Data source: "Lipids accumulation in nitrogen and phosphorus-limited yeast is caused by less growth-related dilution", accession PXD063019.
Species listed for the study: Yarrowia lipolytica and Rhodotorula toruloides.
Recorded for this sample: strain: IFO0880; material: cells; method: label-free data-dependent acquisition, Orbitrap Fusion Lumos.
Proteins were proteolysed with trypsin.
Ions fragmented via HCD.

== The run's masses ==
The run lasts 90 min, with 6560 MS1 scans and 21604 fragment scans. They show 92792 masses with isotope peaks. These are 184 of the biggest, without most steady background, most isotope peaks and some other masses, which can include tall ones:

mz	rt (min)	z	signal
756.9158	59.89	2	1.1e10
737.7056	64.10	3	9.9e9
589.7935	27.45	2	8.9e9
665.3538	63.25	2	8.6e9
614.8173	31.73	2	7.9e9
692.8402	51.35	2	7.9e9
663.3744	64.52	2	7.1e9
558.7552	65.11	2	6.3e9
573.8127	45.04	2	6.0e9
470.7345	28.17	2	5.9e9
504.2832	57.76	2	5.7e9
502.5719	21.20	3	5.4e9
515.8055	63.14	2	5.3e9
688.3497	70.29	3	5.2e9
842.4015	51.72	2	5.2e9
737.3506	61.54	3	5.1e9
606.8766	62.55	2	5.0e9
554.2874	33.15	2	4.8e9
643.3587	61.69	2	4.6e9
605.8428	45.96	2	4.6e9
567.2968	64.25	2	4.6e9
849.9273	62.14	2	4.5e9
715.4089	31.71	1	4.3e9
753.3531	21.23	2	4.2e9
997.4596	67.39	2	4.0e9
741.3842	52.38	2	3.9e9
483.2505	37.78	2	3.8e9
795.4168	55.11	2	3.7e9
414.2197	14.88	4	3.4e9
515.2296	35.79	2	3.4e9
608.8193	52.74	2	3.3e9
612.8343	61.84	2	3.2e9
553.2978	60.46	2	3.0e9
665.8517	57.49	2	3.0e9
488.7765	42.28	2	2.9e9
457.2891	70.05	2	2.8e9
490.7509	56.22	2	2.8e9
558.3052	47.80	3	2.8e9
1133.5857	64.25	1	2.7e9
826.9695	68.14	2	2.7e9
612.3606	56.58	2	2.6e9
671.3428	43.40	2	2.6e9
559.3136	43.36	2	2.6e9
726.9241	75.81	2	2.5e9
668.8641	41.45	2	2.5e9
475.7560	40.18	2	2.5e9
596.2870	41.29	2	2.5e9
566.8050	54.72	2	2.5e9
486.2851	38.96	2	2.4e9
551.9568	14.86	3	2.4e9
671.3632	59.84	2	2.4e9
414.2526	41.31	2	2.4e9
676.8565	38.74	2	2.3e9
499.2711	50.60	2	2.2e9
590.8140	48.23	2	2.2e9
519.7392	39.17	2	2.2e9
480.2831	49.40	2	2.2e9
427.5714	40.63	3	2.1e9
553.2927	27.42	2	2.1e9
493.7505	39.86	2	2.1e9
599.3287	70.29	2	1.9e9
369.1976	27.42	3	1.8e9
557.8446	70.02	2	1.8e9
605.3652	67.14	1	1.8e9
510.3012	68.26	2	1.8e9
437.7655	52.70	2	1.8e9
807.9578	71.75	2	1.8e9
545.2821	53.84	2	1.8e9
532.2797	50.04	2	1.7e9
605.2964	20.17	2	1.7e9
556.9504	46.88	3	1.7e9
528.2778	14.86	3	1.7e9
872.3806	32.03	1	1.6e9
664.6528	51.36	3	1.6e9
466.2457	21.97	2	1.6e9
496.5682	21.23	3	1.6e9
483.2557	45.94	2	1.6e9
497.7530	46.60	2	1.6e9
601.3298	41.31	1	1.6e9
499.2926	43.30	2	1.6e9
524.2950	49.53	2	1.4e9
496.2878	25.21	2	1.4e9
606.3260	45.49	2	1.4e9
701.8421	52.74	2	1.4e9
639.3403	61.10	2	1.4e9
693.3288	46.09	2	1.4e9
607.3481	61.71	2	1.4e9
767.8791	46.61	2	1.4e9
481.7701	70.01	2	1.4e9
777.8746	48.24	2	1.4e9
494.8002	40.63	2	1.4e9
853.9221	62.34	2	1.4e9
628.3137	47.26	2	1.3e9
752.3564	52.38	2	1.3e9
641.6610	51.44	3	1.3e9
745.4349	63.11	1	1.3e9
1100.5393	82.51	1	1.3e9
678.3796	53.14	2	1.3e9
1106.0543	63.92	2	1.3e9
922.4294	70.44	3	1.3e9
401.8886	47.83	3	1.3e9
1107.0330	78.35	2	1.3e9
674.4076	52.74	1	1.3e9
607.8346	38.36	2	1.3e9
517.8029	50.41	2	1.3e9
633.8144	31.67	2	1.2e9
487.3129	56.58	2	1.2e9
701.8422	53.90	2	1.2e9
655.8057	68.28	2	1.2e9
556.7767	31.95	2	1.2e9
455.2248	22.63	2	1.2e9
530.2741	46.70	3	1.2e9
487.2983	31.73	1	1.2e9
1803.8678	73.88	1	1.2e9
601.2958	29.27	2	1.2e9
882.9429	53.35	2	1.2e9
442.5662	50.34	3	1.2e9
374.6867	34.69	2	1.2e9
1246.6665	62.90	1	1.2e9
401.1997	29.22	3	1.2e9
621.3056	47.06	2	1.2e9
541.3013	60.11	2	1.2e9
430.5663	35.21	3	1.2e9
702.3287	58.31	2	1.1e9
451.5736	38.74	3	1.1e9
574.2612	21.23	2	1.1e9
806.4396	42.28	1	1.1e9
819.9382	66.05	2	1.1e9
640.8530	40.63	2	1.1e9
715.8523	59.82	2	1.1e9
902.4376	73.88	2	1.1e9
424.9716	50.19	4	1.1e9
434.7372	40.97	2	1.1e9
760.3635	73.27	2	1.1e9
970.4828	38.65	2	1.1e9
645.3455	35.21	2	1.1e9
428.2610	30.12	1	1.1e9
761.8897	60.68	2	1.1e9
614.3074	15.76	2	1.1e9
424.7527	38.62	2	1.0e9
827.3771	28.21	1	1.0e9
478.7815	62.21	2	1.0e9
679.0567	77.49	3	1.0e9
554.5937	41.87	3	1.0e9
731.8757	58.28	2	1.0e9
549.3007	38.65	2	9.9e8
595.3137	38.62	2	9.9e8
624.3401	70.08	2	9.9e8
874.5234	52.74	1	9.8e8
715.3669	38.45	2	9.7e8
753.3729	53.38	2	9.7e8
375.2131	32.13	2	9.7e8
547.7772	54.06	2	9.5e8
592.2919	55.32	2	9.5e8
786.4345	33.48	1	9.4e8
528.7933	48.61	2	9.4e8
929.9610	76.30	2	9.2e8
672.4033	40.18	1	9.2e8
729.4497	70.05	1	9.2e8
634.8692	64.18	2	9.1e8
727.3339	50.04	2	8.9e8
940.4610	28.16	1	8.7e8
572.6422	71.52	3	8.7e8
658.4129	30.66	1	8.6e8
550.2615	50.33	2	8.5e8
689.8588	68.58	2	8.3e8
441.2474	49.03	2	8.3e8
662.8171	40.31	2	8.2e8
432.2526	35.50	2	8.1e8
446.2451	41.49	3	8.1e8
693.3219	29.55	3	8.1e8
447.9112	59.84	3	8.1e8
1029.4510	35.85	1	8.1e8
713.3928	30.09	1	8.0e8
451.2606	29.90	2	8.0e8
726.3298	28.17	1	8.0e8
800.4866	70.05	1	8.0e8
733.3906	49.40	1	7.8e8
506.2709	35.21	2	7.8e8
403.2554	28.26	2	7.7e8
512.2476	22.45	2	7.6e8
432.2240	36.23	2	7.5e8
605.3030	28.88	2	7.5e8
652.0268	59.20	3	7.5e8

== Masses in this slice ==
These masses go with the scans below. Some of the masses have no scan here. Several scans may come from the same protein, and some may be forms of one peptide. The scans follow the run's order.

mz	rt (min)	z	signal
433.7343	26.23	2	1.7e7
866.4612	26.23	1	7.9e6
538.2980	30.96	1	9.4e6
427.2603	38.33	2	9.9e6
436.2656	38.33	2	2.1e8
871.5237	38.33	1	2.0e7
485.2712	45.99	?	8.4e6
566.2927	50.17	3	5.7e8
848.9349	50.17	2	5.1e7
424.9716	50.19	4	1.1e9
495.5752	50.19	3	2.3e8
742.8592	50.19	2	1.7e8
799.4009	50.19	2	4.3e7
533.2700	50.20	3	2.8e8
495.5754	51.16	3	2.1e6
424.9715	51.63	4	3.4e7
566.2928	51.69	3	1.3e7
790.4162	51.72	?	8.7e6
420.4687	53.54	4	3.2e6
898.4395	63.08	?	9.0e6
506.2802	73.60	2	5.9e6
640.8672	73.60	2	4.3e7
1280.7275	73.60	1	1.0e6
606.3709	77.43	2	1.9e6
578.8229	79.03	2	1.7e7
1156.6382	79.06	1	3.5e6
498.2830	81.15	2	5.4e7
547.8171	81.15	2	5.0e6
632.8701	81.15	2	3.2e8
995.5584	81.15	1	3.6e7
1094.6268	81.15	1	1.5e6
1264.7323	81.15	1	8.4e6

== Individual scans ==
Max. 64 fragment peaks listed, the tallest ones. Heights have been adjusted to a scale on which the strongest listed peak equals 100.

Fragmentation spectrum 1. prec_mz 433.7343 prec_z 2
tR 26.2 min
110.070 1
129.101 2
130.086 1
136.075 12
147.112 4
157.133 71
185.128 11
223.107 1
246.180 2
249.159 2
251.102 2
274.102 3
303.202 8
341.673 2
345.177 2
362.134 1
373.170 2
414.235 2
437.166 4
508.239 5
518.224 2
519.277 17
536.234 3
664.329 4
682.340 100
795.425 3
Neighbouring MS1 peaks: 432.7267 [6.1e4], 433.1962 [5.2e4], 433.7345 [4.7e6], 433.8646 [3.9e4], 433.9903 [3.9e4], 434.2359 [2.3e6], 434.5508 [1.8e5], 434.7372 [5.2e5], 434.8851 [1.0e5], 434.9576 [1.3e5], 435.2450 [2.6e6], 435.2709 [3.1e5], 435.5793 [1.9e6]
Interpreted peaks: 147.11 is y1 +K; 246.18 is y2 +V; 303.20 is y3 +G; 519.28 is y5 +SE; 682.34 is y6 +Y; 341.67 is y6²⁺; 795.43 is y7 +I; 185.13 is b2 +AI; 129.10 is y1-H2O; 130.09 is y1-NH3; 414.24 is y4-H2O; 664.33 is y6-H2O; 157.13 is a2; 223.11 is YS-CO internal; 251.10 is YS internal; 274.10 is SEG internal; 373.17 is SEGV internal; 437.17 is YSEG internal; 136.08 is imm. Y
Leading candidate: AIYSEGVK
P(correct): 0.99
From: BY PROTMAP: gi|472586386|gb|EMS23914.1| protein of chaperonin Cpn60 family [Rhodosporidium toruloides NP11] gi|647397526|emb|CDR40603.1| RHTO0S05e05380g1_1 [Rhodosporidium toruloides] (FGENESH: predicted gene_12.79, A0A0K3CM67)

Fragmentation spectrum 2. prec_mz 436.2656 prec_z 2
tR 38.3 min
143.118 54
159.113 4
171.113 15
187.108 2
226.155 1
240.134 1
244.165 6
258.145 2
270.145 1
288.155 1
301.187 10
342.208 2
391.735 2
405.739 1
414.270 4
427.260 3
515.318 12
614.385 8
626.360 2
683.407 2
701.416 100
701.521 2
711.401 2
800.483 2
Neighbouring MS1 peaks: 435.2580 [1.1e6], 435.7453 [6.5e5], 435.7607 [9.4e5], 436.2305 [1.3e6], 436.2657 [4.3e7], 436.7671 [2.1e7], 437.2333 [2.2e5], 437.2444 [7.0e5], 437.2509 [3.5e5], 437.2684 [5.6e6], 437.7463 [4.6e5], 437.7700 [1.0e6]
Interpreted peaks: 244.17 is y2 +PK; 301.19 is y3 +G; 414.27 is y4 +L; 515.32 is y5 +T; 614.39 is y6 +V; 701.42 is y7 +S; 800.48 is y8 +V; 171.11 is b2 +AV; 258.15 is b3 +S; 226.16 is y2-H2O; 683.41 is y7-H2O; 342.21 is y7-H2O²⁺; 240.13 is b3-H2O; 143.12 is a2; 427.26 is precursor-H2O²⁺; 159.11 is VS-CO internal; 187.11 is VS internal; 270.15 is SVT-H2O internal; 288.16 is SVT internal
Leading candidate: AVSVTLGPK
P(correct): 0.99
From: BY PROTMAP: gi|472586386|gb|EMS23914.1| protein of chaperonin Cpn60 family [Rhodosporidium toruloides NP11] gi|647397526|emb|CDR40603.1| RHTO0S05e05380g1_1 [Rhodosporidium toruloides] (FGENESH: predicted gene_12.79, A0A0K3CM67)

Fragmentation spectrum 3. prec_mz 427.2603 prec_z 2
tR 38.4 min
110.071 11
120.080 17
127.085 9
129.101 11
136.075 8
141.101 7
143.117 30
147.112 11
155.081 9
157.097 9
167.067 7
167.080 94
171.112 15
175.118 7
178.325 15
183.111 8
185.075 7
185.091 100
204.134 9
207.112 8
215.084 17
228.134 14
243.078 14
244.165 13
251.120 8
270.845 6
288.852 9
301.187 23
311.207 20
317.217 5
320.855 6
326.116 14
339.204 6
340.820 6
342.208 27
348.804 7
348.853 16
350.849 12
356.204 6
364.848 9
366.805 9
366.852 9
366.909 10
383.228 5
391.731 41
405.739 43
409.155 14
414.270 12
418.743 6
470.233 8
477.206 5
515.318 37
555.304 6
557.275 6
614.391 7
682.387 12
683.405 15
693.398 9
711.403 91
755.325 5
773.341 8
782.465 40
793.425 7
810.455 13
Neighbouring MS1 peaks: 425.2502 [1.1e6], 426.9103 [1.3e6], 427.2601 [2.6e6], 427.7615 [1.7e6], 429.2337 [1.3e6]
Against scan 2, the neutral mass is about 18.01 Da lighter. Recurring here: that scan's b2, y2, y3, y4, y5 and y6. Shifted by that mass: that scan's y7 to 683.41, y8 to 782.47.
Interpreted peaks: 147.11 is y1 +K; 244.17 is y2 +P; 301.19 is y3 +G; 414.27 is y4 +L; 515.32 is y5 +T; 614.39 is y6 +V; 683.41 is y7 +S(-h2o); 342.21 is y7²⁺; 782.47 is y8 +V; 171.11 is b2 +AV; 339.20 is b4 +S(-h2o)V; 129.10 is y1-H2O; 383.23 is y8-NH3²⁺; 143.12 is a2; 311.21 is a4; 418.74 is precursor-NH3²⁺
Leading candidate: AVS(-h2o)VTLGPK
P(correct): 0.90
From: BY PROTMAP: gi|472586386|gb|EMS23914.1| protein of chaperonin Cpn60 family [Rhodosporidium toruloides NP11] gi|647397526|emb|CDR40603.1| RHTO0S05e05380g1_1 [Rhodosporidium toruloides] (FGENESH: predicted gene_12.79, A0A0K3CM67)

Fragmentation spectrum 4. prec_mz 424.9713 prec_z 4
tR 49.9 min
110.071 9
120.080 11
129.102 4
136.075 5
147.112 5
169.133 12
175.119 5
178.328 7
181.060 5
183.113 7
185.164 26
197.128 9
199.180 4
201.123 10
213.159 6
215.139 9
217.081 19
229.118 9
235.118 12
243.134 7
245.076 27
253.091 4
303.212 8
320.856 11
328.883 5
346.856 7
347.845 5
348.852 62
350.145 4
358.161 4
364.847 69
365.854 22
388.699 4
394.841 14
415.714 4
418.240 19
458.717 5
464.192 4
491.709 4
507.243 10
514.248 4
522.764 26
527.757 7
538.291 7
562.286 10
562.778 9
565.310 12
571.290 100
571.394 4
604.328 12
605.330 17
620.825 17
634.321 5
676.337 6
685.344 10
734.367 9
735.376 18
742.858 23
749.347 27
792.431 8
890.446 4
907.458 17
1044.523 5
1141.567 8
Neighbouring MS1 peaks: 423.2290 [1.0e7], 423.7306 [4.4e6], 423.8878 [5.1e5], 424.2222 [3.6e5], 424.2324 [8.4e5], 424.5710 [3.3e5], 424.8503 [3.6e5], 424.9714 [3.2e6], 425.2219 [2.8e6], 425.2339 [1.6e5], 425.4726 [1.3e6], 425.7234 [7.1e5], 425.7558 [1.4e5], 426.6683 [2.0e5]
Interpreted peaks: 147.11 is y1 +K; 303.21 is y2 +R; 418.24 is y3 +D; 565.31 is y4 +F; 792.43 is y6 +NL; 907.46 is y7 +D; 1044.52 is y8 +H; 522.76 is y8²⁺; 1141.57 is y9 +P; 571.29 is y9²⁺; 620.83 is y10²⁺ +V; 685.34 is y11²⁺ +E; 742.86 is y12²⁺ +D; 213.16 is b2 +VL; 129.10 is y1-H2O; 890.45 is y7-NH3; 514.25 is y8-NH3²⁺; 562.29 is y9-H2O²⁺; 562.78 is y9-NH3²⁺; 676.34 is y11-H2O²⁺; 538.29 is b5-H2O; 185.16 is a2; 169.13 is VP-CO internal; 197.13 is VP internal; 201.12 is LD-CO internal; 217.08 is DE-CO internal; 229.12 is LD internal; 235.12 is PH internal; 245.08 is DE internal; 253.09 is HD internal; 350.15 is PHD internal; 358.16 is LDE internal; 110.07 is imm. H; 120.08 is imm. F
Leading candidate: VLDEVPHDNLFDRK
P(correct): 0.99
From: BY PROTMAP: gi|472586386|gb|EMS23914.1| protein of chaperonin Cpn60 family [Rhodosporidium toruloides NP11] gi|647397526|emb|CDR40603.1| RHTO0S05e05380g1_1 [Rhodosporidium toruloides] (FGENESH: predicted gene_12.79, A0A0K3CM67)

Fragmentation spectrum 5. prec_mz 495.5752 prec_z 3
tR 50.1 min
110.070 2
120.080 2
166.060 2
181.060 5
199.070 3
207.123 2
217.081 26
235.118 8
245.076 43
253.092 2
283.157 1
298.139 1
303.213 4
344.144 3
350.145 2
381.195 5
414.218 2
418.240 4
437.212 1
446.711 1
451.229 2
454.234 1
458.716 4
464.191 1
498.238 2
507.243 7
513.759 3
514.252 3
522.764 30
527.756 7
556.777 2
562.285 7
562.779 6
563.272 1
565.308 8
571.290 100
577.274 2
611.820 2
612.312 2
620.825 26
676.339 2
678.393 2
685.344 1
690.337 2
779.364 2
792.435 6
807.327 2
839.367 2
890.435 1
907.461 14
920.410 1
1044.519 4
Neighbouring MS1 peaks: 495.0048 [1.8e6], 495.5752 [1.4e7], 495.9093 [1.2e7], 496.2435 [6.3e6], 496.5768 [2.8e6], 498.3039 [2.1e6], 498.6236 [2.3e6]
Relative to scan 4, this peptide measures about 212.15 Da lighter. The two peak together, so the shorter may have broken off the longer in the ion source. Recurring here: scan 4's y4, y6, y7, y8, y8²⁺, y9²⁺, y10²⁺ and y11²⁺.
Interpreted peaks: 303.21 is y2 +RK; 418.24 is y3 +D; 565.31 is y4 +F; 283.16 is y4²⁺; 678.39 is y5 +L; 792.44 is y6 +N; 907.46 is y7 +D; 454.23 is y7²⁺; 1044.52 is y8 +H; 522.76 is y8²⁺; 571.29 is y9²⁺ +P; 381.20 is y9³⁺; 620.83 is y10²⁺ +V; 414.22 is y10³⁺; 685.34 is y11²⁺ +E; 245.08 is b2 +DE; 344.14 is b3 +V; 807.33 is b7; 920.41 is b8 +L; 890.44 is y7-NH3; 513.76 is y8-H2O²⁺; 514.25 is y8-NH3²⁺; 562.29 is y9-H2O²⁺; 562.78 is y9-NH3²⁺; 611.82 is y10-H2O²⁺; 612.31 is y10-NH3²⁺; 676.34 is y11-H2O²⁺; 217.08 is a2; 207.12 is PH-CO internal; 235.12 is PH internal; 253.09 is HD internal; 350.15 is PHD internal; 464.19 is PHDN internal; 577.27 is PHDNL internal; 110.07 is imm. H; 120.08 is imm. F
Leading candidate: DEVPHDNLFDRK
P(correct): 0.99
From: BY PROTMAP: gi|472586386|gb|EMS23914.1| protein of chaperonin Cpn60 family [Rhodosporidium toruloides NP11] gi|647397526|emb|CDR40603.1| RHTO0S05e05380g1_1 [Rhodosporidium toruloides] (FGENESH: predicted gene_12.79, A0A0K3CM67)

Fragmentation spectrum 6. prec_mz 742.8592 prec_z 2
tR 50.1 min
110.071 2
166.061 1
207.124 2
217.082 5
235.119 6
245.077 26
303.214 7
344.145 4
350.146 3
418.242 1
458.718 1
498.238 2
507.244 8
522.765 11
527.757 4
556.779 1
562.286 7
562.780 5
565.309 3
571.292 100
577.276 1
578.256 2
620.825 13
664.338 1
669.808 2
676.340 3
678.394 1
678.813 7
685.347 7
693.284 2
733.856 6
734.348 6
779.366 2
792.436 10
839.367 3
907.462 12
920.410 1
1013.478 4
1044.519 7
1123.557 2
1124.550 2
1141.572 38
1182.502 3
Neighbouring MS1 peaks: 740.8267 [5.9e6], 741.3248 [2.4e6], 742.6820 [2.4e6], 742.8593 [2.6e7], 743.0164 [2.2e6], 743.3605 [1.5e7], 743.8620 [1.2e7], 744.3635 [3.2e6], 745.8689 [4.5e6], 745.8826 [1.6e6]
The same neutral mass as scan 5, in a different charge state and at about the same time. Recurring here: scan 5's y5, y6, y7, y8, y8²⁺, y9²⁺, y10²⁺ and y11²⁺.
Interpreted peaks: 303.21 is y2 +RK; 418.24 is y3 +D; 565.31 is y4 +F; 678.39 is y5 +L; 792.44 is y6 +N; 907.46 is y7 +D; 1044.52 is y8 +H; 522.77 is y8²⁺; 1141.57 is y9 +P; 571.29 is y9²⁺; 620.83 is y10²⁺ +V; 685.35 is y11²⁺ +E; 245.08 is b2 +DE; 344.15 is b3 +V; 578.26 is b5 +PH; 693.28 is b6 +D; 920.41 is b8 +NL; 1182.50 is b10 +FD; 669.81 is b11²⁺ +R; 1123.56 is y9-H2O; 1124.55 is y9-NH3; 562.29 is y9-H2O²⁺; 562.78 is y9-NH3²⁺; 676.34 is y11-H2O²⁺; 217.08 is a2; 733.86 is precursor-H2O²⁺; 734.35 is precursor-NH3²⁺; 207.12 is PH-CO internal; 235.12 is PH internal; 350.15 is PHD internal; 577.28 is PHDNL internal; 110.07 is imm. H
Leading candidate: DEVPHDNLFDRK
P(correct): 0.99
From: BY PROTMAP: gi|472586386|gb|EMS23914.1| protein of chaperonin Cpn60 family [Rhodosporidium toruloides NP11] gi|647397526|emb|CDR40603.1| RHTO0S05e05380g1_1 [Rhodosporidium toruloides] (FGENESH: predicted gene_12.79, A0A0K3CM67)

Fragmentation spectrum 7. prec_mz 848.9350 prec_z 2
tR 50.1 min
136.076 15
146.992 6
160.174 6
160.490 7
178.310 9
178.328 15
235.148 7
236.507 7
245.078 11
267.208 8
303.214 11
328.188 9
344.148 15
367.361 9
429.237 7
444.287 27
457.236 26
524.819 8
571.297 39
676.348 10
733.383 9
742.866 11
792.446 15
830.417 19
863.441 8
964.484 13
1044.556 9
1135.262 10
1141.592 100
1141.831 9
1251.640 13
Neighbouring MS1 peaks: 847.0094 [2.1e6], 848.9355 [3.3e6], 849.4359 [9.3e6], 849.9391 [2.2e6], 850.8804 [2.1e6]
The same neutral mass as scan 4, at another charge and at about the same time. Recurring here: that scan's y2, y6, y9, y9²⁺ and y12²⁺.
Interpreted peaks: 303.21 is y2 +RK; 792.45 is y6; 1141.59 is y9 +PHD; 571.30 is y9²⁺; 742.87 is y12²⁺ +DEV; 328.19 is b3 +VLD; 457.24 is b4 +E; 676.35 is y11-H2O²⁺; 429.24 is a4; 245.08 is DE internal; 344.15 is DEV internal
Leading candidate: VLDEVPHDNLFDRK
P(correct): 0.90
From: BY PROTMAP: gi|472586386|gb|EMS23914.1| protein of chaperonin Cpn60 family [Rhodosporidium toruloides NP11] gi|647397526|emb|CDR40603.1| RHTO0S05e05380g1_1 [Rhodosporidium toruloides] (FGENESH: predicted gene_12.79, A0A0K3CM67)

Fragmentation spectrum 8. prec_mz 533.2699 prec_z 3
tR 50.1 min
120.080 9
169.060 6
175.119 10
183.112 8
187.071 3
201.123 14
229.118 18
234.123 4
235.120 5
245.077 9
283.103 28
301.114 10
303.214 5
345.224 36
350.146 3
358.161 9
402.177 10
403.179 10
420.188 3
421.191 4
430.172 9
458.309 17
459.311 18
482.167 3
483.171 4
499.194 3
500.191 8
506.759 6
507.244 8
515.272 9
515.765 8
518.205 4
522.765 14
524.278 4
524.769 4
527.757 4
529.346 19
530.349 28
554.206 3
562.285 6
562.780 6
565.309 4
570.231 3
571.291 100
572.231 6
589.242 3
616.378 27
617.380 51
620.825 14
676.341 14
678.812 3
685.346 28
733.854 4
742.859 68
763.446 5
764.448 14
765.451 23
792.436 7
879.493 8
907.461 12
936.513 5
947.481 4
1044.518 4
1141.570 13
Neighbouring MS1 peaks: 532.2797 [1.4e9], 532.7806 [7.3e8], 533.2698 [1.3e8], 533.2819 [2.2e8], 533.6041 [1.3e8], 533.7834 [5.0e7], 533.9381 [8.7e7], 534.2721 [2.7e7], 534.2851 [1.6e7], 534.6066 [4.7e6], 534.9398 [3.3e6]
Relative to scan 7, this peptide measures about 99.07 Da lighter. Recurring here: scan 7's y2, y6, y9, y9²⁺ and y12²⁺. Shifted by that mass: scan 7's b3 to 229.12 (b2 here), b4 to 358.16 (b3 here).
Interpreted peaks: 303.21 is y2 +RK; 565.31 is y4 +FD; 792.44 is y6 +NL; 907.46 is y7 +D; 1044.52 is y8 +H; 522.77 is y8²⁺; 1141.57 is y9 +P; 571.29 is y9²⁺; 620.83 is y10²⁺ +V; 685.35 is y11²⁺ +E; 742.86 is y12²⁺ +D; 229.12 is b2 +LD; 358.16 is b3 +E; 562.29 is y9-H2O²⁺; 562.78 is y9-NH3²⁺; 676.34 is y11-H2O²⁺; 733.85 is y12-H2O²⁺; 201.12 is a2; 235.12 is PH internal; 245.08 is DE internal; 350.15 is PHD internal; 120.08 is imm. F
Leading candidate: LDEVPHDNLFDRK
P(correct): 0.99
From: BY PROTMAP: gi|472586386|gb|EMS23914.1| protein of chaperonin Cpn60 family [Rhodosporidium toruloides NP11] gi|647397526|emb|CDR40603.1| RHTO0S05e05380g1_1 [Rhodosporidium toruloides] (FGENESH: predicted gene_12.79, A0A0K3CM67)

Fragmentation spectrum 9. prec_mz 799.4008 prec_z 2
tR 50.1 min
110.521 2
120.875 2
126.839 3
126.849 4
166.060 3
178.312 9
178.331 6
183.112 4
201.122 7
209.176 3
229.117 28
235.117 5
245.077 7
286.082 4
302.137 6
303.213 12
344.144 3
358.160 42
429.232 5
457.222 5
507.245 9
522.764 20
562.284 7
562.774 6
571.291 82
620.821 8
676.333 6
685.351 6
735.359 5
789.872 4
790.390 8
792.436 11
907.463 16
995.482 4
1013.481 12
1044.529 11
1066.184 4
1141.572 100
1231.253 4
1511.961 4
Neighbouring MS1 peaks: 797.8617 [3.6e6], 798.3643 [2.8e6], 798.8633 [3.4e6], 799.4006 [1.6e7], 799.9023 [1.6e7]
The same neutral mass as scan 8, in a different charge state and at about the same time. Recurring here: that scan's y6, y7, y8, y8²⁺, y9, y9²⁺, y10²⁺ and y11²⁺.
Interpreted peaks: 303.21 is y2 +RK; 792.44 is y6; 907.46 is y7 +D; 1044.53 is y8 +H; 522.76 is y8²⁺; 1141.57 is y9 +P; 571.29 is y9²⁺; 620.82 is y10²⁺ +V; 685.35 is y11²⁺ +E; 229.12 is b2 +LD; 358.16 is b3 +E; 457.22 is b4 +V; 562.28 is y9-H2O²⁺; 562.77 is y9-NH3²⁺; 676.33 is y11-H2O²⁺; 201.12 is a2; 429.23 is a4; 790.39 is precursor-H2O²⁺; 235.12 is PH internal; 245.08 is DE internal; 344.14 is DEV internal
Leading candidate: LDEVPHDNLFDRK
P(correct): 0.99
From: BY PROTMAP: gi|472586386|gb|EMS23914.1| protein of chaperonin Cpn60 family [Rhodosporidium toruloides NP11] gi|647397526|emb|CDR40603.1| RHTO0S05e05380g1_1 [Rhodosporidium toruloides] (FGENESH: predicted gene_12.79, A0A0K3CM67)

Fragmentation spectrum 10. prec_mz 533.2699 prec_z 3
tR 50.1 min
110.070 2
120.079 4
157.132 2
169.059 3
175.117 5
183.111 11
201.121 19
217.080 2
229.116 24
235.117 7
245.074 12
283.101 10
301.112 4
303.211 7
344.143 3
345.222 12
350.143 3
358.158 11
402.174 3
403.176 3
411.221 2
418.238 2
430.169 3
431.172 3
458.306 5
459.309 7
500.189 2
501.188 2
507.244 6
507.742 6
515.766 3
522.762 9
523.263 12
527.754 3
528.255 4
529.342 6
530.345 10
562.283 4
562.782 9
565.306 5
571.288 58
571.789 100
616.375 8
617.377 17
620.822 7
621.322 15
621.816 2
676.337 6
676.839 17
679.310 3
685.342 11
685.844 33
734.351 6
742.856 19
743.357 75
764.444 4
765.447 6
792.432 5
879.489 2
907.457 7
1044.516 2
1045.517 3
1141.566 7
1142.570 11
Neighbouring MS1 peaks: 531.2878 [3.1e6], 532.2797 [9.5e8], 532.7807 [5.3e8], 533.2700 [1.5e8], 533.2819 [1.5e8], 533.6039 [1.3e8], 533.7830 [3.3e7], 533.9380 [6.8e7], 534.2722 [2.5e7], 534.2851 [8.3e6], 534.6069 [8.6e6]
Same precursor as scan 8 and at about the same time. Recurring here: scan 8's y7, y8, y8²⁺, y9, y9²⁺, y10²⁺, y11²⁺ and y12²⁺.
Interpreted peaks: 303.21 is y2 +RK; 418.24 is y3 +D; 565.31 is y4 +F; 792.43 is y6 +NL; 907.46 is y7 +D; 1044.52 is y8 +H; 522.76 is y8²⁺; 1141.57 is y9 +P; 571.29 is y9²⁺; 620.82 is y10²⁺ +V; 685.34 is y11²⁺ +E; 742.86 is y12²⁺ +D; 229.12 is b2 +LD; 358.16 is b3 +E; 562.28 is y9-H2O²⁺; 676.34 is y11-H2O²⁺; 201.12 is a2; 344.14 is DEV internal; 350.14 is PHD internal; 110.07 is imm. H; 120.08 is imm. F; 523.26 is y8²⁺ M+1
Leading candidate: LDEVPHDNLFDRK
P(correct): 0.99
From: BY PROTMAP: gi|472586386|gb|EMS23914.1| protein of chaperonin Cpn60 family [Rhodosporidium toruloides NP11] gi|647397526|emb|CDR40603.1| RHTO0S05e05380g1_1 [Rhodosporidium toruloides] (FGENESH: predicted gene_12.79, A0A0K3CM67)

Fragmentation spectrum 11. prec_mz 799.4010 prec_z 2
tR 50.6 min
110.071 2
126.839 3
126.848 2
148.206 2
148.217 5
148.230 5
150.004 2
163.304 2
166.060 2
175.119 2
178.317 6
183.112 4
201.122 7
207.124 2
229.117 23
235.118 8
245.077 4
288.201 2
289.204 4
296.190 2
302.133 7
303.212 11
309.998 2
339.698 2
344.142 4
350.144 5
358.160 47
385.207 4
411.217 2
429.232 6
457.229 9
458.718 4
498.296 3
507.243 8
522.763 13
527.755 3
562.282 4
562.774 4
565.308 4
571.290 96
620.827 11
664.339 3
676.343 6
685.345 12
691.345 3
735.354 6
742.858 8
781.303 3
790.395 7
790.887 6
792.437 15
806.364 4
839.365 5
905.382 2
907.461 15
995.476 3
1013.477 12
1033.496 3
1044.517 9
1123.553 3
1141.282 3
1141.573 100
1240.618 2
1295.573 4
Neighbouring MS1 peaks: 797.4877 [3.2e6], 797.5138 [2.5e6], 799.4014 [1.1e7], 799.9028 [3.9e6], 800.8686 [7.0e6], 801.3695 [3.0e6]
Same precursor as scan 9 and at about the same time. Shared peaks include scan 9's y6, y7, y8, y8²⁺, y9, y9²⁺, y10²⁺ and y11²⁺.
Interpreted peaks: 303.21 is y2 +RK; 565.31 is y4 +FD; 792.44 is y6 +NL; 907.46 is y7 +D; 1044.52 is y8 +H; 522.76 is y8²⁺; 1141.57 is y9 +P; 571.29 is y9²⁺; 620.83 is y10²⁺ +V; 685.35 is y11²⁺ +E; 742.86 is y12²⁺ +D; 229.12 is b2 +LD; 358.16 is b3 +E; 457.23 is b4 +V; 691.35 is b6 +PH; 806.36 is b7 +D; 1033.50 is b9 +NL; 1295.57 is b11 +FD; 1123.55 is y9-H2O; 562.28 is y9-H2O²⁺; 562.77 is y9-NH3²⁺; 676.34 is y11-H2O²⁺; 201.12 is a2; 429.23 is a4; 790.40 is precursor-H2O²⁺; 790.89 is precursor-NH3²⁺; 207.12 is PH-CO internal; 235.12 is PH internal; 245.08 is DE internal; 344.14 is DEV internal; 350.14 is PHD internal; 110.07 is imm. H
Leading candidate: LDEVPHDNLFDRK
P(correct): 0.99
From: BY PROTMAP: gi|472586386|gb|EMS23914.1| protein of chaperonin Cpn60 family [Rhodosporidium toruloides NP11] gi|647397526|emb|CDR40603.1| RHTO0S05e05380g1_1 [Rhodosporidium toruloides] (FGENESH: predicted gene_12.79, A0A0K3CM67)

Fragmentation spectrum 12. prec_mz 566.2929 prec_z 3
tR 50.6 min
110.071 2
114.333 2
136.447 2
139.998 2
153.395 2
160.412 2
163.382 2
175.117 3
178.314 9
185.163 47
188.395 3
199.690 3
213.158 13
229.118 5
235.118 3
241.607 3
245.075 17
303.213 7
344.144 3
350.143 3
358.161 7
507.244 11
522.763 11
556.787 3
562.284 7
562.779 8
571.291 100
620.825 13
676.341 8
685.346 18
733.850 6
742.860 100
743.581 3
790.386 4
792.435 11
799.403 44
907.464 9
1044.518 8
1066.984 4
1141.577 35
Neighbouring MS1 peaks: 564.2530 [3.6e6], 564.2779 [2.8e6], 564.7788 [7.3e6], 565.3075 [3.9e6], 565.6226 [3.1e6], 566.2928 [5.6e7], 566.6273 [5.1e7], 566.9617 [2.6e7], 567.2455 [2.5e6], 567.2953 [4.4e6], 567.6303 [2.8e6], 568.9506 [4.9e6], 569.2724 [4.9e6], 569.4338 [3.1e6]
Same neutral mass as scan 4, in a different charge state. The peaks in common include that scan's y7, y8, y8²⁺, y9, y9²⁺, y10²⁺, y11²⁺ and y12²⁺.
Interpreted peaks: 303.21 is y2 +RK; 792.44 is y6; 907.46 is y7 +D; 1044.52 is y8 +H; 522.76 is y8²⁺; 1141.58 is y9 +P; 571.29 is y9²⁺; 620.83 is y10²⁺ +V; 685.35 is y11²⁺ +E; 742.86 is y12²⁺ +D; 799.40 is y13²⁺ +L; 213.16 is b2 +VL; 562.28 is y9-H2O²⁺; 562.78 is y9-NH3²⁺; 676.34 is y11-H2O²⁺; 733.85 is y12-H2O²⁺; 185.16 is a2; 229.12 is LD internal; 235.12 is PH internal; 245.08 is DE internal; 344.14 is DEV internal; 350.14 is PHD internal; 358.16 is LDE internal; 110.07 is imm. H
Leading candidate: VLDEVPHDNLFDRK
P(correct): 0.99
From: BY PROTMAP: gi|472586386|gb|EMS23914.1| protein of chaperonin Cpn60 family [Rhodosporidium toruloides NP11] gi|647397526|emb|CDR40603.1| RHTO0S05e05380g1_1 [Rhodosporidium toruloides] (FGENESH: predicted gene_12.79, A0A0K3CM67)

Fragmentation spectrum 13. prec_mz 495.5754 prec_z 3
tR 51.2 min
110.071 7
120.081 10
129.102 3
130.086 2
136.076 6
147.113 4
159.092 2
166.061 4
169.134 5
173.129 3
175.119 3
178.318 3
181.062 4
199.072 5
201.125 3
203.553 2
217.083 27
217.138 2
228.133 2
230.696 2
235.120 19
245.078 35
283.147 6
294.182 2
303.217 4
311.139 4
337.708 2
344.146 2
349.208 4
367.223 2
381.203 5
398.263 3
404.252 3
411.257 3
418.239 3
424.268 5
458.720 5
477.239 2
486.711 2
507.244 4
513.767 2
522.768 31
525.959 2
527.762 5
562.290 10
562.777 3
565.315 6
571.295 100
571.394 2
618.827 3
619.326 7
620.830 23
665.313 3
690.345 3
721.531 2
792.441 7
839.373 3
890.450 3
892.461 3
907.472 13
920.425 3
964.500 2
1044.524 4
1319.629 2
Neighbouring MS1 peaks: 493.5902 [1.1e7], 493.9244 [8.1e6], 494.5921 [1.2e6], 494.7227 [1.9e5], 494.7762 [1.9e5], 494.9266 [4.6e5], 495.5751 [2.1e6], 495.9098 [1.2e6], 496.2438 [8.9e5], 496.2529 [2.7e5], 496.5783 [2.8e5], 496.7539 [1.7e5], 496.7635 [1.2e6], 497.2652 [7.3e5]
The same neutral mass as scan 6, at another charge. Recurring here: scan 6's y3, y4, y6, y7, y8, y8²⁺, y9²⁺ and y10²⁺.
Interpreted peaks: 147.11 is y1 +K; 303.22 is y2 +R; 418.24 is y3 +D; 565.32 is y4 +F; 792.44 is y6 +NL; 907.47 is y7 +D; 1044.52 is y8 +H; 522.77 is y8²⁺; 571.30 is y9²⁺ +P; 620.83 is y10²⁺ +V; 245.08 is b2 +DE; 344.15 is b3 +V; 920.43 is b8; 129.10 is y1-H2O; 130.09 is y1-NH3; 890.45 is y7-NH3; 513.77 is y8-H2O²⁺; 562.29 is y9-H2O²⁺; 562.78 is y9-NH3²⁺; 217.08 is a2; 235.12 is PH internal; 110.07 is imm. H; 120.08 is imm. F
Leading candidate: DEVPHDNLFDRK
P(correct): 0.99
From: BY PROTMAP: gi|472586386|gb|EMS23914.1| protein of chaperonin Cpn60 family [Rhodosporidium toruloides NP11] gi|647397526|emb|CDR40603.1| RHTO0S05e05380g1_1 [Rhodosporidium toruloides] (FGENESH: predicted gene_12.79, A0A0K3CM67)

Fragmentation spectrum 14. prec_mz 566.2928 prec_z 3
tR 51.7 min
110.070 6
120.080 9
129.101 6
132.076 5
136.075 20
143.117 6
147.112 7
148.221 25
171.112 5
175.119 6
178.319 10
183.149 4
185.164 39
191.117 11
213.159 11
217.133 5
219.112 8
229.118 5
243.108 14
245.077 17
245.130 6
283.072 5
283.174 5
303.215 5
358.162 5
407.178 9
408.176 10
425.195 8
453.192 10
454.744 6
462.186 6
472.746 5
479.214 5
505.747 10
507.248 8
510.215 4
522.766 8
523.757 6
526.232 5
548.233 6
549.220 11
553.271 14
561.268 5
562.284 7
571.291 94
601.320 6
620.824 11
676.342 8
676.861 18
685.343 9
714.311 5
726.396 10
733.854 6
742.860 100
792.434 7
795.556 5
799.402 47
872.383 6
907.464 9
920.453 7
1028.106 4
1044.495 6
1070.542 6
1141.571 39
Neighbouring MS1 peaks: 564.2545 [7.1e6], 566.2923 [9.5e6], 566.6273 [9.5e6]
The same precursor as scan 12. The peaks in common include that scan's y7, y8²⁺, y9, y9²⁺, y10²⁺, y11²⁺, y12²⁺ and y13²⁺.
Interpreted peaks: 147.11 is y1 +K; 303.22 is y2 +R; 792.43 is y6; 907.46 is y7 +D; 522.77 is y8²⁺ +H; 1141.57 is y9 +P; 571.29 is y9²⁺; 620.82 is y10²⁺ +V; 685.34 is y11²⁺ +E; 742.86 is y12²⁺ +D; 799.40 is y13²⁺ +L; 213.16 is b2 +VL; 129.10 is y1-H2O; 562.28 is y9-H2O²⁺; 676.34 is y11-H2O²⁺; 733.85 is y12-H2O²⁺; 185.16 is a2; 229.12 is LD internal; 245.08 is DE internal; 358.16 is LDE internal; 110.07 is imm. H; 120.08 is imm. F
Leading candidate: VLDEVPHDNLFDRK
P(correct): 0.99
From: BY PROTMAP: gi|472586386|gb|EMS23914.1| protein of chaperonin Cpn60 family [Rhodosporidium toruloides NP11] gi|647397526|emb|CDR40603.1| RHTO0S05e05380g1_1 [Rhodosporidium toruloides] (FGENESH: predicted gene_12.79, A0A0K3CM67)

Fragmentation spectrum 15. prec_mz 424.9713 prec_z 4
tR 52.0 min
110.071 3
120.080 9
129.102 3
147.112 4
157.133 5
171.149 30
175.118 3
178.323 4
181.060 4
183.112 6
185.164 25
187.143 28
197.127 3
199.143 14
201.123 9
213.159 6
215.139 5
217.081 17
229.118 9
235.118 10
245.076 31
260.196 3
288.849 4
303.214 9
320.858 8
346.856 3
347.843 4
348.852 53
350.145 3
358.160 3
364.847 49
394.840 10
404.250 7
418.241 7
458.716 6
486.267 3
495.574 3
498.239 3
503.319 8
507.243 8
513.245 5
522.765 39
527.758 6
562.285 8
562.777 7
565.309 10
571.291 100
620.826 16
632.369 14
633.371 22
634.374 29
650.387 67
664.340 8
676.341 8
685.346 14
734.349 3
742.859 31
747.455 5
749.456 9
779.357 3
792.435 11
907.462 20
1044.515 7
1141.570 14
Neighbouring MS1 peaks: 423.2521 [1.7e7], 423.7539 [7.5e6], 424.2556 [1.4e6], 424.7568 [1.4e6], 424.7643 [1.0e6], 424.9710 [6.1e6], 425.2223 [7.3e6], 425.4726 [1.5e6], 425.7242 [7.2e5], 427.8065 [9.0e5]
The same precursor as scan 4, but 2 min later. The peaks in common include that scan's y7, y8, y8²⁺, y9, y9²⁺, y10²⁺, y11²⁺ and y12²⁺.
Interpreted peaks: 147.11 is y1 +K; 303.21 is y2 +R; 418.24 is y3 +D; 565.31 is y4 +F; 792.44 is y6 +NL; 907.46 is y7 +D; 1044.52 is y8 +H; 522.77 is y8²⁺; 1141.57 is y9 +P; 571.29 is y9²⁺; 620.83 is y10²⁺ +V; 685.35 is y11²⁺ +E; 742.86 is y12²⁺ +D; 495.57 is y12³⁺; 213.16 is b2 +VL; 129.10 is y1-H2O; 562.29 is y9-H2O²⁺; 562.78 is y9-NH3²⁺; 676.34 is y11-H2O²⁺; 734.35 is y12-NH3²⁺; 185.16 is a2; 197.13 is VP internal; 201.12 is LD-CO internal; 217.08 is DE-CO internal; 229.12 is LD internal; 235.12 is PH internal; 245.08 is DE internal; 350.15 is PHD internal; 358.16 is LDE internal; 110.07 is imm. H; 120.08 is imm. F
Leading candidate: VLDEVPHDNLFDRK
P(correct): 0.99
From: BY PROTMAP: gi|472586386|gb|EMS23914.1| protein of chaperonin Cpn60 family [Rhodosporidium toruloides NP11] gi|647397526|emb|CDR40603.1| RHTO0S05e05380g1_1 [Rhodosporidium toruloides] (FGENESH: predicted gene_12.79, A0A0K3CM67)
Probably co-isolated: VVFVGSLK [z=2] - 199.14 is b2; 260.20 is y2; 404.25 is y4; 503.32 is y5; 650.39 is y6; 749.46 is y7

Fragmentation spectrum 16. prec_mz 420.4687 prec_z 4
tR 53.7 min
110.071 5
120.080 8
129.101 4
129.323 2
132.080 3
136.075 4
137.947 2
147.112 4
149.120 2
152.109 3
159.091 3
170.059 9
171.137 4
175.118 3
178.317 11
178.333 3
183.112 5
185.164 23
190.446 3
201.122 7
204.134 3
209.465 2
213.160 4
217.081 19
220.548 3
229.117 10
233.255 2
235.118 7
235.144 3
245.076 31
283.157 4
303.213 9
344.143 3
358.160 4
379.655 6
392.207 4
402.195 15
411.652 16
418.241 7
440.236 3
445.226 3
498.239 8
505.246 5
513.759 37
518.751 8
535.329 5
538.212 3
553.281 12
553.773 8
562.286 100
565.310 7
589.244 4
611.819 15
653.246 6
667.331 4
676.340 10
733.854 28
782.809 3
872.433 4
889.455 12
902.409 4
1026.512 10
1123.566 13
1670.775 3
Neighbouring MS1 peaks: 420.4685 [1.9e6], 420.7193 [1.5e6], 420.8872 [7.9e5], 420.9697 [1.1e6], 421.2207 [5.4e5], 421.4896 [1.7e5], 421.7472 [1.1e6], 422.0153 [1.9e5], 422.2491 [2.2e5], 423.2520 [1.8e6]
Relative to scan 7, the neutral mass is about 18.01 Da lighter. Recurring here: that scan's y2. Moved by the same mass, divided by the ion's charge: that scan's y9 to 1123.57, y9²⁺ to 562.29, y12²⁺ to 733.85.
Interpreted peaks: 147.11 is y1 +K; 303.21 is y2 +R; 152.11 is y2²⁺; 418.24 is y3 +D; 565.31 is y4 +F; 283.16 is y4²⁺; 889.46 is y7 +D(-h2o)NL; 445.23 is y7²⁺; 1026.51 is y8 +H; 513.76 is y8²⁺; 1123.57 is y9 +P; 562.29 is y9²⁺; 611.82 is y10²⁺ +V; 676.34 is y11²⁺ +E; 733.85 is y12²⁺ +D; 213.16 is b2 +VL; 129.10 is y1-H2O; 872.43 is y7-NH3; 505.25 is y8-NH3²⁺; 553.28 is y9-H2O²⁺; 553.77 is y9-NH3²⁺; 667.33 is y11-H2O²⁺; 185.16 is a2; 201.12 is LD-CO internal; 217.08 is DE-CO internal; 229.12 is LD internal; 235.12 is PH internal; 245.08 is DE internal; 344.14 is DEV internal; 358.16 is LDE internal; 110.07 is imm. H; 120.08 is imm. F
Leading candidate: VLDEVPHD(-h2o)NLFDRK
P(correct): 0.85
Not ruled out: anything else (confidence 0.15)
From: BY PROTMAP: gi|472586386|gb|EMS23914.1| protein of chaperonin Cpn60 family [Rhodosporidium toruloides NP11] gi|647397526|emb|CDR40603.1| RHTO0S05e05380g1_1 [Rhodosporidium toruloides] (FGENESH: predicted gene_12.79, A0A0K3CM67)

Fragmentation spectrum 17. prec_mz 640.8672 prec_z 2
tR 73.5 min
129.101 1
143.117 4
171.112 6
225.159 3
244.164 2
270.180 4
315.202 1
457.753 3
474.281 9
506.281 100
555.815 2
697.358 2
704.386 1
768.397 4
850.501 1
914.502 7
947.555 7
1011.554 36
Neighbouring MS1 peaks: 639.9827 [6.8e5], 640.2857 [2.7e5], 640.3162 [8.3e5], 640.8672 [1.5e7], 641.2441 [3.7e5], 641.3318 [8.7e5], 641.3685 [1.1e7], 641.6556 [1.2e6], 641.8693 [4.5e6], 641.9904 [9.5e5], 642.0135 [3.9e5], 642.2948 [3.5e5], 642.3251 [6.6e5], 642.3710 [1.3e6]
Interpreted peaks: 244.16 is y2 +PK; 315.20 is y3 +A; 914.50 is y8; 457.75 is y8²⁺; 1011.55 is y9 +P; 506.28 is y9²⁺; 555.82 is y10²⁺ +V; 171.11 is b2 +GL; 270.18 is b3 +V; 129.10 is y1-H2O; 850.50 is y8-CH4SO; 947.56 is y9-CH4SO; 474.28 is y9-CH4SO²⁺; 143.12 is a2; 697.36 is PPLM(ox)LE internal
Leading candidate: GLVPPLM(ox)LEAPK
P(correct): 0.90
From: Mitochondrial carrier (AAT19DRAFT_10635, A0A2S9ZZB0)

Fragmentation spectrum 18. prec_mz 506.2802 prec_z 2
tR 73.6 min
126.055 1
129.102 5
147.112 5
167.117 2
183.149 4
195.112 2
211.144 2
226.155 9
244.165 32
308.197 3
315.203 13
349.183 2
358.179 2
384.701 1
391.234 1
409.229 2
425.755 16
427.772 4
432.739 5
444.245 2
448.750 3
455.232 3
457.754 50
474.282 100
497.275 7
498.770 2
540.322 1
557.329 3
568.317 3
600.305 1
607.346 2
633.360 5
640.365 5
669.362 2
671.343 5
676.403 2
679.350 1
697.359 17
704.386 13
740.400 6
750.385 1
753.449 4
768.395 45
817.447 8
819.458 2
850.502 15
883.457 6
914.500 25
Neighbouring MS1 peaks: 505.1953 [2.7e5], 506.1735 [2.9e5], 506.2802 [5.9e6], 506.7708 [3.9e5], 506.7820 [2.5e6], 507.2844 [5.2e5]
Compared with scan 17, the neutral mass is about 269.17 Da lighter. The two peak together, so the shorter may have broken off the longer in the ion source. The peaks in common include scan 17's y2, y3, y8 and y8²⁺.
Interpreted peaks: 147.11 is y1 +K; 244.17 is y2 +P; 315.20 is y3 +A; 444.25 is y4 +E; 557.33 is y5 +L; 817.45 is y7 +LM(ox); 409.23 is y7²⁺; 914.50 is y8 +P; 457.75 is y8²⁺; 195.11 is b2 +PP; 308.20 is b3 +L; 455.23 is b4 +M(ox); 568.32 is b5 +L; 697.36 is b6 +E; 768.40 is b7 +A; 129.10 is y1-H2O; 226.16 is y2-H2O; 640.37 is y6-CH4SO; 753.45 is y7-CH4SO; 850.50 is y8-CH4SO; 425.76 is y8-CH4SO²⁺; 448.75 is y8-H2O²⁺; 391.23 is b4-CH4SO; 633.36 is b6-CH4SO; 679.35 is b6-H2O; 750.39 is b7-H2O; 167.12 is a2; 540.32 is a5; 669.36 is a6; 740.40 is a7; 474.28 is precursor-CH4SO²⁺; 497.28 is precursor-H2O²⁺; 183.15 is PL-CO internal; 211.14 is PL internal; 358.18 is PLM(ox) internal; 600.31 is PLM(ox)LE internal; 671.34 is PLM(ox)LEA internal
Leading candidate: PPLM(ox)LEAPK
P(correct): 0.99
From: Mitochondrial carrier (AAT19DRAFT_10635, A0A2S9ZZB0)

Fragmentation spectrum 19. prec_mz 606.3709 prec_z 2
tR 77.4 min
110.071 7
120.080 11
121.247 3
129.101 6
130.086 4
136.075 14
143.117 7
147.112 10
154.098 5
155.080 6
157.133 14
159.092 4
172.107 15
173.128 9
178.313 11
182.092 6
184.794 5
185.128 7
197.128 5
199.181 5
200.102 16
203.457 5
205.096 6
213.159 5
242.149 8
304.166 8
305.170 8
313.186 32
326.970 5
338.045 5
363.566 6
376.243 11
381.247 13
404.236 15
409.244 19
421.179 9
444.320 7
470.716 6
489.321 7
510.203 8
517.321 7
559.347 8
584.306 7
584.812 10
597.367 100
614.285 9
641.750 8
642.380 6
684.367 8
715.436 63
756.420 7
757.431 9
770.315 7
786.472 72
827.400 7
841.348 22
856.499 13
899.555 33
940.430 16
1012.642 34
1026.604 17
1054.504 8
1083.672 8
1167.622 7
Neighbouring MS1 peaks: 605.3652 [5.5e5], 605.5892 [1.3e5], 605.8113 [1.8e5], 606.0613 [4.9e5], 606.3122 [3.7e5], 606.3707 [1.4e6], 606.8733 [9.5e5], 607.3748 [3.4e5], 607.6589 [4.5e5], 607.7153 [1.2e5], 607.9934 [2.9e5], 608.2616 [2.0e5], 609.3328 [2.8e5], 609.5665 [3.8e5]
Interpreted peaks: 147.11 is y1 +K; 444.32 is y4 +ILA; 559.35 is y5 +D; 715.44 is y7 +GV; 786.47 is y8 +A; 899.56 is y9 +L; 1012.64 is y10 +L; 1083.67 is y11 +A; 200.10 is b2 +QA; 313.19 is b3 +L; 129.10 is y1-H2O; 130.09 is y1-NH3; 182.09 is b2-H2O; 409.24 is b4-NH3; 172.11 is a2; 597.37 is precursor-H2O²⁺; 157.13 is AL-CO internal; 185.13 is AL internal; 242.15 is LAG internal
Leading candidate: QALLAGVDILAK
P(correct): 0.99
From: BY PROTMAP: gi|472586386|gb|EMS23914.1| protein of chaperonin Cpn60 family [Rhodosporidium toruloides NP11] gi|647397526|emb|CDR40603.1| RHTO0S05e05380g1_1 [Rhodosporidium toruloides] (FGENESH: predicted gene_12.79, A0A0K3CM67)

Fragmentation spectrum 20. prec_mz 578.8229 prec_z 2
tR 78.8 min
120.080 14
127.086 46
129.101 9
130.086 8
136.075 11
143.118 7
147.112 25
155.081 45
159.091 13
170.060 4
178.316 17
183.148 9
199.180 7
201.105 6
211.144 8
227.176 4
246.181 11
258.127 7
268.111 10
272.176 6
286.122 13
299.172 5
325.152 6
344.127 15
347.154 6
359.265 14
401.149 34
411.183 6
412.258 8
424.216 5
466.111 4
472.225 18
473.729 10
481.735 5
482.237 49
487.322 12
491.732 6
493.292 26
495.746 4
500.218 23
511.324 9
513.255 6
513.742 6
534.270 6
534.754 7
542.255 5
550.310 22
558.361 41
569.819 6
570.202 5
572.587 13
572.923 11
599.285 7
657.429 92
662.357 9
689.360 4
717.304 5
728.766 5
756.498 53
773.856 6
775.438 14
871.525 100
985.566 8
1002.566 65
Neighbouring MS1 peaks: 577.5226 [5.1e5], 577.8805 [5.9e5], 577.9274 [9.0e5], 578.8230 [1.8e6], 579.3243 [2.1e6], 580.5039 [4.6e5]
Interpreted peaks: 147.11 is y1 +K; 246.18 is y2 +V; 359.27 is y3 +I; 487.32 is y4 +Q; 558.36 is y5 +A; 657.43 is y6 +V; 756.50 is y7 +V; 871.53 is y8 +D; 1002.57 is y9 +M; 550.31 is y10²⁺ +P; 155.08 is b2 +GP; 286.12 is b3 +M; 401.15 is b4 +D; 500.22 is b5 +V; 599.29 is b6 +V; 129.10 is y1-H2O; 130.09 is y1-NH3; 268.11 is b3-H2O; 127.09 is a2; 258.13 is a3; 472.23 is a5; 569.82 is precursor-H2O²⁺; 299.17 is VAQ internal; 344.13 is PMD internal; 412.26 is VAQI internal
Leading candidate: GPMDVVAQIVK
P(correct): 0.99
From: Mitochondrial carrier (AAT19DRAFT_10635, A0A2S9ZZB0)

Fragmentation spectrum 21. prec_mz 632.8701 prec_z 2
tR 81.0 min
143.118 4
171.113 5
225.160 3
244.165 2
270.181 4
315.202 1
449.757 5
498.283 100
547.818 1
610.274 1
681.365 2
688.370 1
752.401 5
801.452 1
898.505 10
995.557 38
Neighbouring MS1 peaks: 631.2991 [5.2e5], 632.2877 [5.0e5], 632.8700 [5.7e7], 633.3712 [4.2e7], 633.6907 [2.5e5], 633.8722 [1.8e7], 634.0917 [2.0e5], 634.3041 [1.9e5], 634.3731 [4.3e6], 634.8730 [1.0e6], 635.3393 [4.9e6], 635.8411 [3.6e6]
Relative to scan 17, this peptide measures about 15.99 Da lighter. The peaks in common include scan 17's b2, b3, y2 and y3. Moved by the same mass, divided by the ion's charge: scan 17's y8 to 898.51, y8²⁺ to 449.76, y9 to 995.56, y9²⁺ to 498.28, y10²⁺ to 547.82.
Interpreted peaks: 244.17 is y2 +PK; 315.20 is y3 +A; 688.37 is y6 +MLE; 801.45 is y7 +L; 898.51 is y8 +P; 449.76 is y8²⁺; 995.56 is y9 +P; 498.28 is y9²⁺; 547.82 is y10²⁺ +V; 171.11 is b2 +GL; 270.18 is b3 +V; 143.12 is a2; 681.37 is PPLMLE internal
Leading candidate: GLVPPLMLEAPK
P(correct): 0.99
From: Mitochondrial carrier (AAT19DRAFT_10635, A0A2S9ZZB0)

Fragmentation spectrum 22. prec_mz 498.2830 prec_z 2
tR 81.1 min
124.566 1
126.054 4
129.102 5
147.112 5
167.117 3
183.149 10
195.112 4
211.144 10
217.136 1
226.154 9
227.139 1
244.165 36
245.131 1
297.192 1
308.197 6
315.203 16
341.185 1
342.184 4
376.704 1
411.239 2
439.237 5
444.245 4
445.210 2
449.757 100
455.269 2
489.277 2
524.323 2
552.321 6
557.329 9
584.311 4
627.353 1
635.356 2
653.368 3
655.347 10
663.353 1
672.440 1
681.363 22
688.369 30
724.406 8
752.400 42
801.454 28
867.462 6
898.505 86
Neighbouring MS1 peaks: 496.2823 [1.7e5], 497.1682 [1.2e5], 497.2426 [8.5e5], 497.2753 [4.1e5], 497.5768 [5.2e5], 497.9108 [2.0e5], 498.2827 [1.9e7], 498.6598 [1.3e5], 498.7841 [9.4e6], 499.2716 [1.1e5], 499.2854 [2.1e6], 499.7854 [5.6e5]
Compared with scan 18, this peptide measures about 15.99 Da lighter. Shared peaks include scan 18's b2, b3, y1, y2, y3, y4 and y5. Shifted by that mass: scan 18's b4 to 439.24, b5 to 552.32, b6 to 681.36, b7 to 752.40, y7 to 801.45.
Interpreted peaks: 147.11 is y1 +K; 244.17 is y2 +P; 315.20 is y3 +A; 444.25 is y4 +E; 557.33 is y5 +L; 688.37 is y6 +M; 801.45 is y7 +L; 898.51 is y8 +P; 449.76 is y8²⁺; 195.11 is b2 +PP; 308.20 is b3 +L; 439.24 is b4 +M; 552.32 is b5 +L; 681.36 is b6 +E; 752.40 is b7 +A; 129.10 is y1-H2O; 226.15 is y2-H2O; 227.14 is y2-NH3; 297.19 is y3-H2O; 663.35 is b6-H2O; 167.12 is a2; 411.24 is a4; 524.32 is a5; 653.37 is a6; 724.41 is a7; 489.28 is precursor-H2O²⁺; 183.15 is PL-CO internal; 211.14 is PL internal; 217.14 is LM-CO internal; 245.13 is LM internal; 342.18 is PLM internal; 445.21 is MLEA internal; 455.27 is PLML internal; 584.31 is PLMLE internal; 655.35 is PLMLEA internal
Leading candidate: PPLMLEAPK
P(correct): 0.99
From: Mitochondrial carrier (AAT19DRAFT_10635, A0A2S9ZZB0)

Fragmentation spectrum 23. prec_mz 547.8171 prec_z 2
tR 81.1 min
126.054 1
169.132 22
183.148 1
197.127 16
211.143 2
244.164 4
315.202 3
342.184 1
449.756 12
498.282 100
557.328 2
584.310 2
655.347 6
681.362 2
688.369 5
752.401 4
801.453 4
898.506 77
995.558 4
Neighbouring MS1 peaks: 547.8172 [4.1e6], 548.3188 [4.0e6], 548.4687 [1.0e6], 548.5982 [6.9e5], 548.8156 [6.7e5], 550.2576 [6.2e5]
Against scan 22, the neutral mass is about 99.07 Da heavier. The two peak together, so the shorter may have broken off the longer in the ion source. The peaks in common include that scan's y2, y3, y5, y6, y7, y8 and y8²⁺.
Interpreted peaks: 244.16 is y2 +PK; 315.20 is y3 +A; 557.33 is y5 +LE; 688.37 is y6 +M; 801.45 is y7 +L; 898.51 is y8 +P; 449.76 is y8²⁺; 995.56 is y9 +P; 498.28 is y9²⁺; 197.13 is b2 +VP; 169.13 is a2; 183.15 is PL-CO internal; 211.14 is PL internal; 342.18 is PLM internal; 584.31 is PLMLE internal; 655.35 is PLMLEA internal; 681.36 is PPLMLE internal
Leading candidate: VPPLMLEAPK
P(correct): 0.99
From: Mitochondrial carrier (AAT19DRAFT_10635, A0A2S9ZZB0)

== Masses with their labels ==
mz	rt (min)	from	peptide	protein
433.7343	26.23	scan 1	AIYSEGVK	BY PROTMAP: gi|472586386|gb|EMS23914.1| protein of chaperonin Cpn60 family [Rhodosporidium toruloides NP11] gi|647397526|emb|CDR40603.1| RHTO0S05e05380g1_1 [Rhodosporidium toruloides] (A0A0K3CM67)
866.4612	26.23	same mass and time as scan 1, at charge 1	AIYSEGVK	BY PROTMAP: gi|472586386|gb|EMS23914.1| protein of chaperonin Cpn60 family [Rhodosporidium toruloides NP11] gi|647397526|emb|CDR40603.1| RHTO0S05e05380g1_1 [Rhodosporidium toruloides] (A0A0K3CM67)
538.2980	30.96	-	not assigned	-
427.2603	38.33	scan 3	AVS(-h2o)VTLGPK	BY PROTMAP: gi|472586386|gb|EMS23914.1| protein of chaperonin Cpn60 family [Rhodosporidium toruloides NP11] gi|647397526|emb|CDR40603.1| RHTO0S05e05380g1_1 [Rhodosporidium toruloides] (A0A0K3CM67)
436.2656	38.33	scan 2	AVSVTLGPK	BY PROTMAP: gi|472586386|gb|EMS23914.1| protein of chaperonin Cpn60 family [Rhodosporidium toruloides NP11] gi|647397526|emb|CDR40603.1| RHTO0S05e05380g1_1 [Rhodosporidium toruloides] (A0A0K3CM67)
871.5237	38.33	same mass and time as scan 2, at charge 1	AVSVTLGPK	BY PROTMAP: gi|472586386|gb|EMS23914.1| protein of chaperonin Cpn60 family [Rhodosporidium toruloides NP11] gi|647397526|emb|CDR40603.1| RHTO0S05e05380g1_1 [Rhodosporidium toruloides] (A0A0K3CM67)
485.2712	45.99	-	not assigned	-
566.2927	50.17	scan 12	VLDEVPHDNLFDRK	BY PROTMAP: gi|472586386|gb|EMS23914.1| protein of chaperonin Cpn60 family [Rhodosporidium toruloides NP11] gi|647397526|emb|CDR40603.1| RHTO0S05e05380g1_1 [Rhodosporidium toruloides] (A0A0K3CM67)
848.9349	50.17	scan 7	VLDEVPHDNLFDRK	BY PROTMAP: gi|472586386|gb|EMS23914.1| protein of chaperonin Cpn60 family [Rhodosporidium toruloides NP11] gi|647397526|emb|CDR40603.1| RHTO0S05e05380g1_1 [Rhodosporidium toruloides] (A0A0K3CM67)
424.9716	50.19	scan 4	VLDEVPHDNLFDRK	BY PROTMAP: gi|472586386|gb|EMS23914.1| protein of chaperonin Cpn60 family [Rhodosporidium toruloides NP11] gi|647397526|emb|CDR40603.1| RHTO0S05e05380g1_1 [Rhodosporidium toruloides] (A0A0K3CM67)
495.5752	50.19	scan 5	DEVPHDNLFDRK	BY PROTMAP: gi|472586386|gb|EMS23914.1| protein of chaperonin Cpn60 family [Rhodosporidium toruloides NP11] gi|647397526|emb|CDR40603.1| RHTO0S05e05380g1_1 [Rhodosporidium toruloides] (A0A0K3CM67)
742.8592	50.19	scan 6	DEVPHDNLFDRK	BY PROTMAP: gi|472586386|gb|EMS23914.1| protein of chaperonin Cpn60 family [Rhodosporidium toruloides NP11] gi|647397526|emb|CDR40603.1| RHTO0S05e05380g1_1 [Rhodosporidium toruloides] (A0A0K3CM67)
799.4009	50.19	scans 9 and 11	LDEVPHDNLFDRK	BY PROTMAP: gi|472586386|gb|EMS23914.1| protein of chaperonin Cpn60 family [Rhodosporidium toruloides NP11] gi|647397526|emb|CDR40603.1| RHTO0S05e05380g1_1 [Rhodosporidium toruloides] (A0A0K3CM67)
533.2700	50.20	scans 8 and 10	LDEVPHDNLFDRK	BY PROTMAP: gi|472586386|gb|EMS23914.1| protein of chaperonin Cpn60 family [Rhodosporidium toruloides NP11] gi|647397526|emb|CDR40603.1| RHTO0S05e05380g1_1 [Rhodosporidium toruloides] (A0A0K3CM67)
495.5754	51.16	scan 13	DEVPHDNLFDRK	BY PROTMAP: gi|472586386|gb|EMS23914.1| protein of chaperonin Cpn60 family [Rhodosporidium toruloides NP11] gi|647397526|emb|CDR40603.1| RHTO0S05e05380g1_1 [Rhodosporidium toruloides] (A0A0K3CM67)
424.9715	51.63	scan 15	VLDEVPHDNLFDRK	BY PROTMAP: gi|472586386|gb|EMS23914.1| protein of chaperonin Cpn60 family [Rhodosporidium toruloides NP11] gi|647397526|emb|CDR40603.1| RHTO0S05e05380g1_1 [Rhodosporidium toruloides] (A0A0K3CM67)
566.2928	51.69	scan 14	VLDEVPHDNLFDRK	BY PROTMAP: gi|472586386|gb|EMS23914.1| protein of chaperonin Cpn60 family [Rhodosporidium toruloides NP11] gi|647397526|emb|CDR40603.1| RHTO0S05e05380g1_1 [Rhodosporidium toruloides] (A0A0K3CM67)
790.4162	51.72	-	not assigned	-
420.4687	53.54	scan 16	VLDEVPHD(-h2o)NLFDRK	BY PROTMAP: gi|472586386|gb|EMS23914.1| protein of chaperonin Cpn60 family [Rhodosporidium toruloides NP11] gi|647397526|emb|CDR40603.1| RHTO0S05e05380g1_1 [Rhodosporidium toruloides] (A0A0K3CM67)
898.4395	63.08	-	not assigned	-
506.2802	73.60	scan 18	PPLM(ox)LEAPK	Mitochondrial carrier (A0A2S9ZZB0)
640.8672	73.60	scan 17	GLVPPLM(ox)LEAPK	Mitochondrial carrier (A0A2S9ZZB0)
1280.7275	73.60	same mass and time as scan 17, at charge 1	GLVPPLM(ox)LEAPK	Mitochondrial carrier (A0A2S9ZZB0)
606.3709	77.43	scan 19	QALLAGVDILAK	BY PROTMAP: gi|472586386|gb|EMS23914.1| protein of chaperonin Cpn60 family [Rhodosporidium toruloides NP11] gi|647397526|emb|CDR40603.1| RHTO0S05e05380g1_1 [Rhodosporidium toruloides] (A0A0K3CM67)
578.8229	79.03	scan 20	GPMDVVAQIVK	Mitochondrial carrier (A0A2S9ZZB0)
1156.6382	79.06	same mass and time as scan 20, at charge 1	GPMDVVAQIVK	Mitochondrial carrier (A0A2S9ZZB0)
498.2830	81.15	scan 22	PPLMLEAPK	Mitochondrial carrier (A0A2S9ZZB0)
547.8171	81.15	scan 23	VPPLMLEAPK	Mitochondrial carrier (A0A2S9ZZB0)
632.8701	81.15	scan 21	GLVPPLMLEAPK	Mitochondrial carrier (A0A2S9ZZB0)
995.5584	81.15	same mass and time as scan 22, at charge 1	PPLMLEAPK	Mitochondrial carrier (A0A2S9ZZB0)
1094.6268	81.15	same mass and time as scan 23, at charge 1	VPPLMLEAPK	Mitochondrial carrier (A0A2S9ZZB0)
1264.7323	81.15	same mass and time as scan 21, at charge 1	GLVPPLMLEAPK	Mitochondrial carrier (A0A2S9ZZB0)

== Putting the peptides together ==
- Scans 1, 2, 3, 4, 5, 6, 7, 8, 9, 10, 11, 12, 13, 14, 15, 16 and 19: 6 peptides of BY PROTMAP: gi|472586386|gb|EMS23914.1| protein of chaperonin Cpn60 family [Rhodosporidium toruloides NP11] gi|647397526|emb|CDR40603.1| RHTO0S05e05380g1_1 [Rhodosporidium toruloides] (FGENESH: predicted gene_12.79, A0A0K3CM67). These scans cover residues 37-57, 121-128 and 449-462 of its 575 residues.
- Scans 17, 18, 20, 21, 22 and 23: 4 peptides of Mitochondrial carrier (AAT19DRAFT_10635, A0A2S9ZZB0). These scans cover residues 75-86 and 149-159 of its 303 residues.